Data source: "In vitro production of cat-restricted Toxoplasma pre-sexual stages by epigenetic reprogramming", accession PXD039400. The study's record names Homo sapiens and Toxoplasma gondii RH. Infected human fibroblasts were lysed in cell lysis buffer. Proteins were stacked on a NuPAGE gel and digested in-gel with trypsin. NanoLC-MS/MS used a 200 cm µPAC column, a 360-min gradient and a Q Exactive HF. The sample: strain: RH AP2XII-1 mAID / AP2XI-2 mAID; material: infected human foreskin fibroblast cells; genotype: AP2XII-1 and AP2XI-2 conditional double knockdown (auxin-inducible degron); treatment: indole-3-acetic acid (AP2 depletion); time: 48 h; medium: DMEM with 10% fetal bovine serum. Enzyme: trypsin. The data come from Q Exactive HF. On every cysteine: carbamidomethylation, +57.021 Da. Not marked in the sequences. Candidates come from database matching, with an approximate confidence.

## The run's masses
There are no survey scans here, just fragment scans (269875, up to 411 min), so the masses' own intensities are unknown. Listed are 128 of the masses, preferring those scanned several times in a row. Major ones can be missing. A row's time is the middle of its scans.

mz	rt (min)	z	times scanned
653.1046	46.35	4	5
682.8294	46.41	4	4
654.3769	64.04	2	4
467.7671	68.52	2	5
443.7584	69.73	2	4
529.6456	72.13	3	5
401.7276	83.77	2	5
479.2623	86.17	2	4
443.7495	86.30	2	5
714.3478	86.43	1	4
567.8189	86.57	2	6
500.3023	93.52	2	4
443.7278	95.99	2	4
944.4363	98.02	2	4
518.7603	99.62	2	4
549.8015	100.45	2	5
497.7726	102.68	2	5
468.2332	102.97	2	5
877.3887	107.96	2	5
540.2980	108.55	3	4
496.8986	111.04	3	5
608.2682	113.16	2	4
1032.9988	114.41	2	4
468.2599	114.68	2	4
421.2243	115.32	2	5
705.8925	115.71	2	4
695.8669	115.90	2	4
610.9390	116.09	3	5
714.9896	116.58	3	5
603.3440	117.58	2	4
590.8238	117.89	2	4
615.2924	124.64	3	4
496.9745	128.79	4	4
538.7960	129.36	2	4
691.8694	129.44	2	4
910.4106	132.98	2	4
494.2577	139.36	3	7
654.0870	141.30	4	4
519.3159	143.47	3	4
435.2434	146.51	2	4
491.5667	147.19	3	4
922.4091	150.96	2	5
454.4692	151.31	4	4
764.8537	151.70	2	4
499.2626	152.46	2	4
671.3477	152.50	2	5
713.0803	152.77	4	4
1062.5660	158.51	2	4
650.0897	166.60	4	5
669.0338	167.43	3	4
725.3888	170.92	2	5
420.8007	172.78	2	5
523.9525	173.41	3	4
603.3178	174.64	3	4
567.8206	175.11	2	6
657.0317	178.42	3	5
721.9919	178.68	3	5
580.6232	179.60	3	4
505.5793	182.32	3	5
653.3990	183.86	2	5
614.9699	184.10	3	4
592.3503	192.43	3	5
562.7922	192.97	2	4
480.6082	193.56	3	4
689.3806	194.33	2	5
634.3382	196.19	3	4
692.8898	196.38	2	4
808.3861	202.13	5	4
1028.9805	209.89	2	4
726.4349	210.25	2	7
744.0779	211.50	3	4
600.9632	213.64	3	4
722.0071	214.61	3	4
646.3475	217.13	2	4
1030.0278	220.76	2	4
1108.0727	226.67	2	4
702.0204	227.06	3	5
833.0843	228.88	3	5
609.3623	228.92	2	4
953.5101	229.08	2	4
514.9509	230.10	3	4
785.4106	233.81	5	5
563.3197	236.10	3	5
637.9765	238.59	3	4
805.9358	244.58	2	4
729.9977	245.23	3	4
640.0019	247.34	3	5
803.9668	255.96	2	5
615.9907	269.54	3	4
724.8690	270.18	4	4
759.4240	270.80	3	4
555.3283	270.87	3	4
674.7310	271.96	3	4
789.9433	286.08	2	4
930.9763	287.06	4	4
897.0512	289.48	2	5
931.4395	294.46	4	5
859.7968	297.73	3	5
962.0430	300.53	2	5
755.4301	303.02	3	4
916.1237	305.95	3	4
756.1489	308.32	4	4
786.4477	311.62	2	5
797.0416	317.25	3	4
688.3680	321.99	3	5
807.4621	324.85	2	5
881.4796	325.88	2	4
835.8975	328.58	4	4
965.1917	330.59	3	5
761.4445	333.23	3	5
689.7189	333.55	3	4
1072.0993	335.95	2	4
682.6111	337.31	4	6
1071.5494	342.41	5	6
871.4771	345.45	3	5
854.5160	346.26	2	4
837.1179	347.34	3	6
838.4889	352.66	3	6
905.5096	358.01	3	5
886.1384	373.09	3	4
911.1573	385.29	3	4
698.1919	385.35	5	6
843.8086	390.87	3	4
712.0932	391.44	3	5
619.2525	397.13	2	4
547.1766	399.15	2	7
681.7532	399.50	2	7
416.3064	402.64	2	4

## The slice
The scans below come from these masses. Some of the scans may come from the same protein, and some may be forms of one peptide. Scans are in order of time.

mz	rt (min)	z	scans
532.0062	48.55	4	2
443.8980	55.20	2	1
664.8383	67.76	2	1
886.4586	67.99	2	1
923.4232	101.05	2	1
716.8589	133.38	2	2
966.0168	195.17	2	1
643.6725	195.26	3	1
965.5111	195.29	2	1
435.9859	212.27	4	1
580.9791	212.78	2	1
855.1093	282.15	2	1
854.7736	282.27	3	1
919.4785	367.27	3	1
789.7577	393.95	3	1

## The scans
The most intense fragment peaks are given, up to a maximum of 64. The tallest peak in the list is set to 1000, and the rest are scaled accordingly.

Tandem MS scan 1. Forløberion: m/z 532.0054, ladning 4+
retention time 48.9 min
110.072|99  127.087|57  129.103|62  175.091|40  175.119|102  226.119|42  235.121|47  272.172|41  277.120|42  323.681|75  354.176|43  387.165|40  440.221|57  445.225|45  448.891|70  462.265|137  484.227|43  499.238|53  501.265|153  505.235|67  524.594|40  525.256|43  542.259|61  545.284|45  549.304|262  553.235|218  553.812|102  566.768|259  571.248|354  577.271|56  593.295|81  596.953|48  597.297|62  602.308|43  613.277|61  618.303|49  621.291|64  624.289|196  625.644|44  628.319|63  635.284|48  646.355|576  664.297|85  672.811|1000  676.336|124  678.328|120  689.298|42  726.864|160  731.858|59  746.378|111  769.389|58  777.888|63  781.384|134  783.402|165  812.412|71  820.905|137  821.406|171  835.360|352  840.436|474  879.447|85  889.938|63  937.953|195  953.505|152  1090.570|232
Candidates:
  DRDPSPLPDSQDREAAAER (90%)
Protein: Uncharacterized protein (BN1205_099630, A0A125YH13, Toxoplasma gondii)
What each peak is:
- y1+, 175.12
- b5-H2O++, 277.12
- b3+, 387.17
- b5-H2O+, 553.24
- y10++, 566.77
- b5+, 571.25
- y11++, 624.29
- y12-NH3++, 664.30
- y12++, 672.81
- y14++, 777.89
- b7+, 781.38
- y15++, 821.41

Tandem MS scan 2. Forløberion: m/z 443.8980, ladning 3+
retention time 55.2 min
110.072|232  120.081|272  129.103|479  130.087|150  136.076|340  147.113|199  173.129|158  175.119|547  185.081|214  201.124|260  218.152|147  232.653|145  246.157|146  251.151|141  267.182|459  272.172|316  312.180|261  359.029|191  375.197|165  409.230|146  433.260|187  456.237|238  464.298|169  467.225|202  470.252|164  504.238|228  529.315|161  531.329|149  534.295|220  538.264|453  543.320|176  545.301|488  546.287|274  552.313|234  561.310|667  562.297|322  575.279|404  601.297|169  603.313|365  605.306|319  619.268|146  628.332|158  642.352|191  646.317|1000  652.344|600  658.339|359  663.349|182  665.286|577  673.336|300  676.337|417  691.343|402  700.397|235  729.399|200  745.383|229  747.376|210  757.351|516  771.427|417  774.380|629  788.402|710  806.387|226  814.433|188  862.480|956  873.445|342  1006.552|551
Candidates:
  AAATAAVQAAEEAR (99%)
Protein: Elongation factor Ts, mitochondrial (TGVEG_209010, V4Z682, Toxoplasma gondii)
What each peak is:
- y1+, 175.12
- y2+, 246.16
- y3+, 375.20
- y4+, 504.24
- y5+, 575.28
- y6+, 646.32
- y7-NH3+, 757.35
- y7+, 774.38
- y8+, 873.45

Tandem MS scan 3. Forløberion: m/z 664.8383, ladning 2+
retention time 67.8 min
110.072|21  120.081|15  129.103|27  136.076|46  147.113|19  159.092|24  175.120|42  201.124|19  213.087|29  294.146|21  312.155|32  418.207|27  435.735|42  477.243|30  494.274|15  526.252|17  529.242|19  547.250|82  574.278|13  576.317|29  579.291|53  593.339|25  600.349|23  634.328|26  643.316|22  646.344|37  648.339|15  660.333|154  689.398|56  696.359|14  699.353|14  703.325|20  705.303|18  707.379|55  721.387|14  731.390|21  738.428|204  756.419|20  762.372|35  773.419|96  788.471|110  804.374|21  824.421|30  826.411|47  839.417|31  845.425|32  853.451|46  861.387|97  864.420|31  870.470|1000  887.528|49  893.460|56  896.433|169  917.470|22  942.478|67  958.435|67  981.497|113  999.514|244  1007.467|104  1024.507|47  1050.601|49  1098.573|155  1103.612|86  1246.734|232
Candidates:
  ETVEPLLENER (99%)
Protein: Uncharacterized protein (BN1205_099630, A0A125YH13, Toxoplasma gondii)
What each peak is:
- y1+, 175.12
- int(TV), 201.12
- b2-H2O+, 213.09
- b3-H2O+, 312.16
- y3+, 418.21
- y7++, 435.74
- y4-H2O+, 529.24
- y4+, 547.25
- y5+, 660.33
- int(PLLENE), 696.36
- y6+, 773.42
- y7-NH3+, 853.45
- y7+, 870.47
- b8-H2O+, 893.46
- y8-H2O+, 981.50
- y8+, 999.51
- y9+, 1098.57

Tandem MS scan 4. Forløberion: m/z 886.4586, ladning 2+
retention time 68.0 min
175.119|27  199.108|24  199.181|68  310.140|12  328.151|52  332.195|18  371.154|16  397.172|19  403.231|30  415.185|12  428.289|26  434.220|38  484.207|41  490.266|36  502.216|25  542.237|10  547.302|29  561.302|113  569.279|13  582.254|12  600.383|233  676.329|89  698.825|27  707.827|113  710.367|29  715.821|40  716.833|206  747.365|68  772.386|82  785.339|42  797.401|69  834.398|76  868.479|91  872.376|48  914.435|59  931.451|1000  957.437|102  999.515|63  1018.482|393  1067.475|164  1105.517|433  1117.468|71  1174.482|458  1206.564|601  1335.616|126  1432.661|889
Candidates:
  LILPETSSPSADASAGQK (99%)
Protein: Uncharacterized protein (BN1205_099630, A0A125YH13, Toxoplasma gondii)
What each peak is:
- a2+, 199.18
- int(PET-H2O), 310.14
- int(PET), 328.15
- y3+, 332.20
- y4+, 403.23
- int(PETS), 415.19
- y5+, 490.27
- int(PETSS), 502.22
- y6+, 561.30
- y7+, 676.33
- y15-H2O++, 707.83
- y15++, 716.83
- y8+, 747.37
- y9+, 834.40
- y10+, 931.45
- y11+, 1018.48
- y12+, 1105.52
- y13+, 1206.56
- y14+, 1335.62
- y15+, 1432.66

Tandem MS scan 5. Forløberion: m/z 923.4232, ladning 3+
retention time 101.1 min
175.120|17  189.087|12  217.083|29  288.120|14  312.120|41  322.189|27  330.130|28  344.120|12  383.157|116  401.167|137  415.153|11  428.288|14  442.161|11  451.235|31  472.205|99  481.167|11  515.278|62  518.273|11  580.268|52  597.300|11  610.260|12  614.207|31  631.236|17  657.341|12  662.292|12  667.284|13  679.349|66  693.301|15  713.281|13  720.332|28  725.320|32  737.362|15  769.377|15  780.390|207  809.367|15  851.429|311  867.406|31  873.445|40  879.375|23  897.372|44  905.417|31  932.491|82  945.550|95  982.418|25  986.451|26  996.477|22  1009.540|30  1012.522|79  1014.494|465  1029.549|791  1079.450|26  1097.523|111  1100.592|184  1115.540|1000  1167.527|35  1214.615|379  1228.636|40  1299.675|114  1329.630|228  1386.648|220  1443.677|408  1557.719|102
Candidates: not identified

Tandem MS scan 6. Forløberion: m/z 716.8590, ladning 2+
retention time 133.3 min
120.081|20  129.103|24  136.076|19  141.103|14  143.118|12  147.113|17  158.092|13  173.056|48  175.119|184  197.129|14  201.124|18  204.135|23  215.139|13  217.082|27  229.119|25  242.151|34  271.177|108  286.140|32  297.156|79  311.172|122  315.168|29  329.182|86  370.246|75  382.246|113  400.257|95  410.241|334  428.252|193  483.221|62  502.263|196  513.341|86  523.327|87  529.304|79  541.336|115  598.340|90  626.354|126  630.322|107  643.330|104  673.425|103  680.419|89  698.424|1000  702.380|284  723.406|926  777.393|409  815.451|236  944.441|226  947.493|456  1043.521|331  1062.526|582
Candidates:
  EAGLDGLFQPETR (99%)
Protein: Elongation factor Ts, mitochondrial (TGVEG_209010, V4Z682, Toxoplasma gondii)
What each peak is:
- imm. F, 120.08
- y1-NH3+, 158.09
- y1+, 175.12
- int(AGL), 242.15
- int(GLD), 286.14
- y4+, 502.26
- y5+, 630.32
- y12-H2O++, 643.33
- y6+, 777.39
- y8+, 947.49
- y9+, 1062.53

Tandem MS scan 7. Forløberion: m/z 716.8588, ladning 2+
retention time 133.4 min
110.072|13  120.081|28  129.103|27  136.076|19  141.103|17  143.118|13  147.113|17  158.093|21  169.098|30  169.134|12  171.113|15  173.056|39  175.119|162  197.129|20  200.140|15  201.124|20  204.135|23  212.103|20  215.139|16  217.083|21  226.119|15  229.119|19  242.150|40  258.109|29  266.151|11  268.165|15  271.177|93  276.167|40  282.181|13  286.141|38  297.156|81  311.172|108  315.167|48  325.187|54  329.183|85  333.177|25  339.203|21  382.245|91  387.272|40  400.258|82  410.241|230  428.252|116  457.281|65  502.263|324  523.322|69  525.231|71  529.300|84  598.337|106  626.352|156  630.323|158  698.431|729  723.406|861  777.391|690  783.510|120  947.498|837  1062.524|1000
Same precursor as scan 6 and at about the same time. Recurring here: that scan's y1+, y4+, y5+, y6+, y8+ and y9+.
Candidates:
  EAGLDGLFQPETR (99%)
Protein: Elongation factor Ts, mitochondrial (TGVEG_209010, V4Z682, Toxoplasma gondii)
What each peak is:
- imm. F, 120.08
- int(GL-CO), 143.12
- y1-NH3+, 158.09
- int(GL), 171.11
- y1+, 175.12
- int(LD-CO), 201.12
- int(QP), 226.12
- int(LD), 229.12
- int(AGL), 242.15
- b3+, 258.11
- y2+, 276.17
- int(GLD), 286.14
- y4+, 502.26
- b6-H2O+, 525.23
- y5+, 630.32
- y6+, 777.39
- y8+, 947.50
- y9+, 1062.52
Probable co-eluting peptide: DGAPAVDLLQEAKDPPPVEGK, charge 3, m/z 716.04; its peaks: y1+ 147.11, b2+ 173.06, y2+ 204.14, y3+ 333.18, y5+ 529.30, y6+ 626.35, y7+ 723.41

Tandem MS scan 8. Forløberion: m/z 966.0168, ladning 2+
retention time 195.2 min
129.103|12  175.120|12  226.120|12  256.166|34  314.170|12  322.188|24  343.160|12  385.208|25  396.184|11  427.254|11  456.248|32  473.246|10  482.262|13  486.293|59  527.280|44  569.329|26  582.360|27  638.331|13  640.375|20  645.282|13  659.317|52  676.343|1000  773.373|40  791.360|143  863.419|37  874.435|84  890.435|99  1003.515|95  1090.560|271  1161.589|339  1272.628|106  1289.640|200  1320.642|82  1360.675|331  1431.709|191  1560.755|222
Candidates:
  AALIEAAQASLVDPQEFR at M+2 (99%)
Protein: Elongation factor Ts, mitochondrial (TGVEG_209010, V4Z682, Toxoplasma gondii)
What each peak is:
- y1+, 175.12
- int(PQ), 226.12
- b3+, 256.17
- int(IEA), 314.17
- y2+, 322.19
- int(IEAA), 385.21
- int(ALIE), 427.25
- b6+, 569.33
- b7+, 640.38
- y5-NH3+, 659.32
- y5+, 676.34
- y6-H2O+, 773.37
- y6+, 791.36
- y7+, 890.44
- y8+, 1003.52
- y9+, 1090.56
- y10+, 1161.59
- y11-NH3+, 1272.63
- y11+, 1289.64
- y12+, 1360.68
- y13+, 1431.71
- y14+, 1560.76

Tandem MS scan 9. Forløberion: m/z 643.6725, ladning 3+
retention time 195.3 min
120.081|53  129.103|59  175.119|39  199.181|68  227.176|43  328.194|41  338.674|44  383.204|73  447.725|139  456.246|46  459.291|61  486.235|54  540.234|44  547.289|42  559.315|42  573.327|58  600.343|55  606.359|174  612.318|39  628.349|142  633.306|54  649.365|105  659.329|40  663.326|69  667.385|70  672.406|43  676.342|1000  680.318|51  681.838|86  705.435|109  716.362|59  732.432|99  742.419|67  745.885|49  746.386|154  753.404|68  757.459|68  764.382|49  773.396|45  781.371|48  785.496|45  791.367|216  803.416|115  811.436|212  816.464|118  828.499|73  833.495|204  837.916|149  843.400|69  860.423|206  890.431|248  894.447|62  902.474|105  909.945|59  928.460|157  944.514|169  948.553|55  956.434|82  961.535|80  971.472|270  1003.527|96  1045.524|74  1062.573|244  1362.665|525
Candidates:
  AALIEAAQASLVDPQEFR (90%)
Protein: Elongation factor Ts, mitochondrial (TGVEG_209010, V4Z682, Toxoplasma gondii)
What each peak is:
- imm. F, 120.08
- y1+, 175.12
- y5++, 338.67
- y5+, 676.34
- y13++, 716.36
- y6+, 791.37
- y7+, 890.43
- y8+, 1003.53

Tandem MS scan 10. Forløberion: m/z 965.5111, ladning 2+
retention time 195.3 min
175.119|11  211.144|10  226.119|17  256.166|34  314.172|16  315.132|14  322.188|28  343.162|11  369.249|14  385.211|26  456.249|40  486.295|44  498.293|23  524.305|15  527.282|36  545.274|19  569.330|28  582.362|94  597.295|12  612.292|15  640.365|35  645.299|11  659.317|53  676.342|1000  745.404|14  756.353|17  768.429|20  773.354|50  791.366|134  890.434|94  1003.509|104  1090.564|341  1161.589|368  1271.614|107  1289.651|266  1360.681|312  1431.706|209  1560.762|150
Candidates:
  AALIEAAQASLVDPQEFR at M+1 (99%)
Protein: Elongation factor Ts, mitochondrial (TGVEG_209010, V4Z682, Toxoplasma gondii)
What each peak is:
- y1+, 175.12
- int(PQ), 226.12
- b3+, 256.17
- int(IEA), 314.17
- y2+, 322.19
- b4+, 369.25
- int(IEAA), 385.21
- b5+, 498.29
- b6+, 569.33
- b7+, 640.37
- y5-NH3+, 659.32
- y5+, 676.34
- b8+, 768.43
- y6-H2O+, 773.35
- y6+, 791.37
- y7+, 890.43
- y8+, 1003.51
- y9+, 1090.56
- y10+, 1161.59
- y11+, 1289.65
- y12+, 1360.68
- y13+, 1431.71
- y14+, 1560.76

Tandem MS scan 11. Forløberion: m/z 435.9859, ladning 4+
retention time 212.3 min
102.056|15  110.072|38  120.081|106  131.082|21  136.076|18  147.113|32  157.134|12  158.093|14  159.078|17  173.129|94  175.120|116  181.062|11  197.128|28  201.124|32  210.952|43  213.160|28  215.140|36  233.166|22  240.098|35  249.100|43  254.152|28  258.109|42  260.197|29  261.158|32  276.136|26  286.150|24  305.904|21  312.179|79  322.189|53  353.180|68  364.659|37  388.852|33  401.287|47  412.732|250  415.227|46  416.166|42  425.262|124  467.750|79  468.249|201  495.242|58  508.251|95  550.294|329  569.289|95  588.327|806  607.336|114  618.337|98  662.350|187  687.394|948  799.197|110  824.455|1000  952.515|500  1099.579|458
Candidates:
  ASIEQLFQHVYLHR (99%)
Protein: Uncharacterized protein (BN1205_099630, A0A125YH13, Toxoplasma gondii)
What each peak is:
- imm. E, 102.06
- imm. H, 110.07
- imm. F, 120.08
- a2+, 131.08
- imm. Y, 136.08
- y1-NH3+, 158.09
- b2+, 159.08
- int(SI-CO), 173.13
- y1+, 175.12
- int(SI), 201.12
- int(LF-CO), 233.17
- int(EQ-H2O), 240.10
- b3-H2O+, 254.15
- int(EQ), 258.11
- int(LF), 261.16
- int(FQ), 276.14
- y4-NH3++, 286.15
- y2+, 312.18
- y6++, 412.73
- y3+, 425.26
- y7-NH3++, 468.25
- y8++, 550.29
- y4+, 588.33
- y10-NH3++, 662.35
- y5+, 687.39
- y6+, 824.46
- y7+, 952.52
- y8+, 1099.58

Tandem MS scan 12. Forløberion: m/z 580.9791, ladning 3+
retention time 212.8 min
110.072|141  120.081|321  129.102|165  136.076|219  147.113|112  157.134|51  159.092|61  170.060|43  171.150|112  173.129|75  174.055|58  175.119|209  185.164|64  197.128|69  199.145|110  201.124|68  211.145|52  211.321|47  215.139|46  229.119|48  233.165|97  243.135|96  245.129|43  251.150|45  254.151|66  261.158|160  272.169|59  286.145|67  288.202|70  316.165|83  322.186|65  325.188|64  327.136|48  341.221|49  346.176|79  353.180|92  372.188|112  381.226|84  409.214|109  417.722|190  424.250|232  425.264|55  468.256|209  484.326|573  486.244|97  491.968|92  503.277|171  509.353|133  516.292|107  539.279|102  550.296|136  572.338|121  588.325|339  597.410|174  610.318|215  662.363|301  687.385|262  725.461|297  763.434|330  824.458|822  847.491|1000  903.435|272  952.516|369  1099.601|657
Same neutral mass as scan 11, at another charge. Recurring here: scan 11's y1+, y3+, y4+, y6+, y7+ and y8++.
Candidates:
  ASIEQLFQHVYLHR (99%)
Protein: Uncharacterized protein (BN1205_099630, A0A125YH13, Toxoplasma gondii)
What each peak is:
- imm. H, 110.07
- imm. F, 120.08
- imm. Y, 136.08
- y1+, 175.12
- b3-H2O+, 254.15
- y3+, 425.26
- y8++, 550.30
- y4+, 588.33
- y10-NH3++, 662.36
- y6+, 824.46
- y7+, 952.52

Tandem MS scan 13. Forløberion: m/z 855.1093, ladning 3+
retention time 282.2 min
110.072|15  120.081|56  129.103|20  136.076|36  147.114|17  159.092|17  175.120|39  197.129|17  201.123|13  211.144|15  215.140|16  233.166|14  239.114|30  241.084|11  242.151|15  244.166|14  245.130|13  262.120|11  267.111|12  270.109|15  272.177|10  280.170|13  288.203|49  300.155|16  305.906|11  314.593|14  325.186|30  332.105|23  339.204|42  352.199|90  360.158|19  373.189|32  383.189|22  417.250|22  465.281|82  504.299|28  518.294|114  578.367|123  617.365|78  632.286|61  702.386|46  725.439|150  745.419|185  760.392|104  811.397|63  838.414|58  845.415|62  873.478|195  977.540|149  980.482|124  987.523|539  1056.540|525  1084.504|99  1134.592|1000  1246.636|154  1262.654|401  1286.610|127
Candidates:
  THLLLFTDDPFQFNQQVTELR at M+1 (99%)
Protein: Uncharacterized protein (BN1205_099630, A0A125YH13, Toxoplasma gondii)
What each peak is:
- imm. H, 110.07
- imm. F, 120.08
- y1+, 175.12
- int(VT), 201.12
- b2+, 239.11
- int(PF), 245.13
- int(FN), 262.12
- y2+, 288.20
- b3+, 352.20
- int(DPF), 360.16
- int(PFQ), 373.19
- y3+, 417.25
- b4+, 465.28
- y4+, 518.29
- b5+, 578.37
- y5+, 617.37
- b6+, 725.44
- y6+, 745.42
- y13++, 811.40
- b14++, 845.42
- y7+, 873.48
- y8+, 987.52
- b9+, 1056.54
- y9+, 1134.59
- y10+, 1262.65

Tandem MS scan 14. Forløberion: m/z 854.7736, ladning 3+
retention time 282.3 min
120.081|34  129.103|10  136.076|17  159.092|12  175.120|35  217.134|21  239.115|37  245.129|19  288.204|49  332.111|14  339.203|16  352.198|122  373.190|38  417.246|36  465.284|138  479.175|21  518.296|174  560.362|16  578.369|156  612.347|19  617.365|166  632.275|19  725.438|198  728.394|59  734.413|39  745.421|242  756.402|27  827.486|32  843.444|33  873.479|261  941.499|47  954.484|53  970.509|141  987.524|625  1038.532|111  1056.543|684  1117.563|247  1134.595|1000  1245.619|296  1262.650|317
Candidates:
  THLLLFTDDPFQFNQQVTELR (99%)
Protein: Uncharacterized protein (BN1205_099630, A0A125YH13, Toxoplasma gondii)
What each peak is:
- imm. F, 120.08
- y1+, 175.12
- int(PF-CO), 217.13
- b2+, 239.12
- int(PF), 245.13
- y2+, 288.20
- int(TDD), 332.11
- b3+, 352.20
- int(PFQ), 373.19
- y3+, 417.25
- b4+, 465.28
- int(FTDD), 479.18
- y4+, 518.30
- b5-H2O+, 560.36
- b5+, 578.37
- y5+, 617.37
- b6+, 725.44
- y6-NH3+, 728.39
- y6+, 745.42
- y7+, 873.48
- y8-NH3+, 970.51
- y8+, 987.52
- b9-H2O+, 1038.53
- b9+, 1056.54
- y9-NH3+, 1117.56
- y9+, 1134.60
- y10-NH3+, 1245.62
- y10+, 1262.65

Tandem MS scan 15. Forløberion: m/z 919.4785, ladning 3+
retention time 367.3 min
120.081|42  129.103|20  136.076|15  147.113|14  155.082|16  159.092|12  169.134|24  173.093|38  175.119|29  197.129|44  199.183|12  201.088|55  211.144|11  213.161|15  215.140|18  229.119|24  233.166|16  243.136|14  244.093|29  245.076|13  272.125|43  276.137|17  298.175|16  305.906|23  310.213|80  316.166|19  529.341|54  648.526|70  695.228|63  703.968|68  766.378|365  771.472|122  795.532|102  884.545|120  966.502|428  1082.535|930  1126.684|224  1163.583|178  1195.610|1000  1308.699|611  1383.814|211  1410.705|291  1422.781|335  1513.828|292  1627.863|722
Candidates:
  AEAADDEVTLLDEEKELLEILQLR at M+1 (90%)
Protein: Uncharacterized protein (BN1205_099630, A0A125YH13, Toxoplasma gondii)
What each peak is:
- a2+, 173.09
- y1+, 175.12
- b2+, 201.09
- b3+, 272.13
- y4+, 529.34
- y6+, 771.47
- y7+, 884.55
- y9+, 1126.68
- y11+, 1383.81
- y13+, 1627.86

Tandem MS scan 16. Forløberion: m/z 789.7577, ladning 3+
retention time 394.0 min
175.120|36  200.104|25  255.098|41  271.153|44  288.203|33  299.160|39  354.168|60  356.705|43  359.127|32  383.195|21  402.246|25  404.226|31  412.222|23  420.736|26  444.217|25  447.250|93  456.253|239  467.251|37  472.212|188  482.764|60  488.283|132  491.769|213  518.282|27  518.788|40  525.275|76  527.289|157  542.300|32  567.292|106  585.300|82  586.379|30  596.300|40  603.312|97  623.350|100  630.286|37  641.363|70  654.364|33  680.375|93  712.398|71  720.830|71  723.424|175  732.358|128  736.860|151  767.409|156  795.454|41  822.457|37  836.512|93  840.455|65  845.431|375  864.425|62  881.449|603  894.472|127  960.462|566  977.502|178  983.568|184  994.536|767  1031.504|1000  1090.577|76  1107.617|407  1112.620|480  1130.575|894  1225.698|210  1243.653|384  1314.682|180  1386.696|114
Candidates:
  QATVAAVAQAAAALVADLEDAELR (99%)
Protein: Uncharacterized protein (BN1205_099630, A0A125YH13, Toxoplasma gondii)
What each peak is:
- y1+, 175.12
- b2+, 200.10
- y2+, 288.20
- b4-NH3+, 383.20
- y4+, 488.28
- b6-NH3+, 525.28
- b6+, 542.30
- y5-H2O+, 585.30
- y5+, 603.31
- b7-H2O+, 623.35
- b7+, 641.36
- b8+, 712.40
- y6+, 732.36
- b9-H2O+, 822.46
- b9+, 840.46
- y7+, 845.43
- b10-NH3+, 894.47
- y8+, 960.46
- y9+, 1031.50
- y10+, 1130.58
- y11+, 1243.65
- y12+, 1314.68

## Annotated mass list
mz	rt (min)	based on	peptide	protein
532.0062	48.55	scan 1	DRDPSPLPDSQDREAAAER	Uncharacterized protein (A0A125YH13)
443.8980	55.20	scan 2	AAATAAVQAAEEAR	Elongation factor Ts, mitochondrial (V4Z682)
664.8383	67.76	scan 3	ETVEPLLENER	Uncharacterized protein (A0A125YH13)
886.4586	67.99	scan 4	LILPETSSPSADASAGQK	Uncharacterized protein (A0A125YH13)
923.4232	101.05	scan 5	unlabelled	-
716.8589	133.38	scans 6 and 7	EAGLDGLFQPETR	Elongation factor Ts, mitochondrial (V4Z682)
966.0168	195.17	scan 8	AALIEAAQASLVDPQEFR at M+2	Elongation factor Ts, mitochondrial (V4Z682)
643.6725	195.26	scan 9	AALIEAAQASLVDPQEFR	Elongation factor Ts, mitochondrial (V4Z682)
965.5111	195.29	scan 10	AALIEAAQASLVDPQEFR at M+1	Elongation factor Ts, mitochondrial (V4Z682)
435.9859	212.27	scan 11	ASIEQLFQHVYLHR	Uncharacterized protein (A0A125YH13)
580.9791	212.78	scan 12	ASIEQLFQHVYLHR	Uncharacterized protein (A0A125YH13)
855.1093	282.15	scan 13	THLLLFTDDPFQFNQQVTELR at M+1	Uncharacterized protein (A0A125YH13)
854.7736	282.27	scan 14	THLLLFTDDPFQFNQQVTELR	Uncharacterized protein (A0A125YH13)
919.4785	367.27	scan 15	AEAADDEVTLLDEEKELLEILQLR at M+1	Uncharacterized protein (A0A125YH13)
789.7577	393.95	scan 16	QATVAAVAQAAAALVADLEDAELR	Uncharacterized protein (A0A125YH13)

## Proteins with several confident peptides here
- Scans 1, 3, 4, 11, 12, 13, 14, 15 and 16: 7 peptides of Uncharacterized protein (BN1205_099630, A0A125YH13, Toxoplasma gondii). These scans cover residues 60-77, 172-182, 239-262, 293-316, 319-339, 382-400 and 530-543 of its 607 residues.
- Scans 2, 6, 7, 8, 9 and 10: 3 peptides of Elongation factor Ts, mitochondrial (TGVEG_209010, V4Z682, Toxoplasma gondii). These scans cover residues 207-220 and 239-269 of its 518 residues.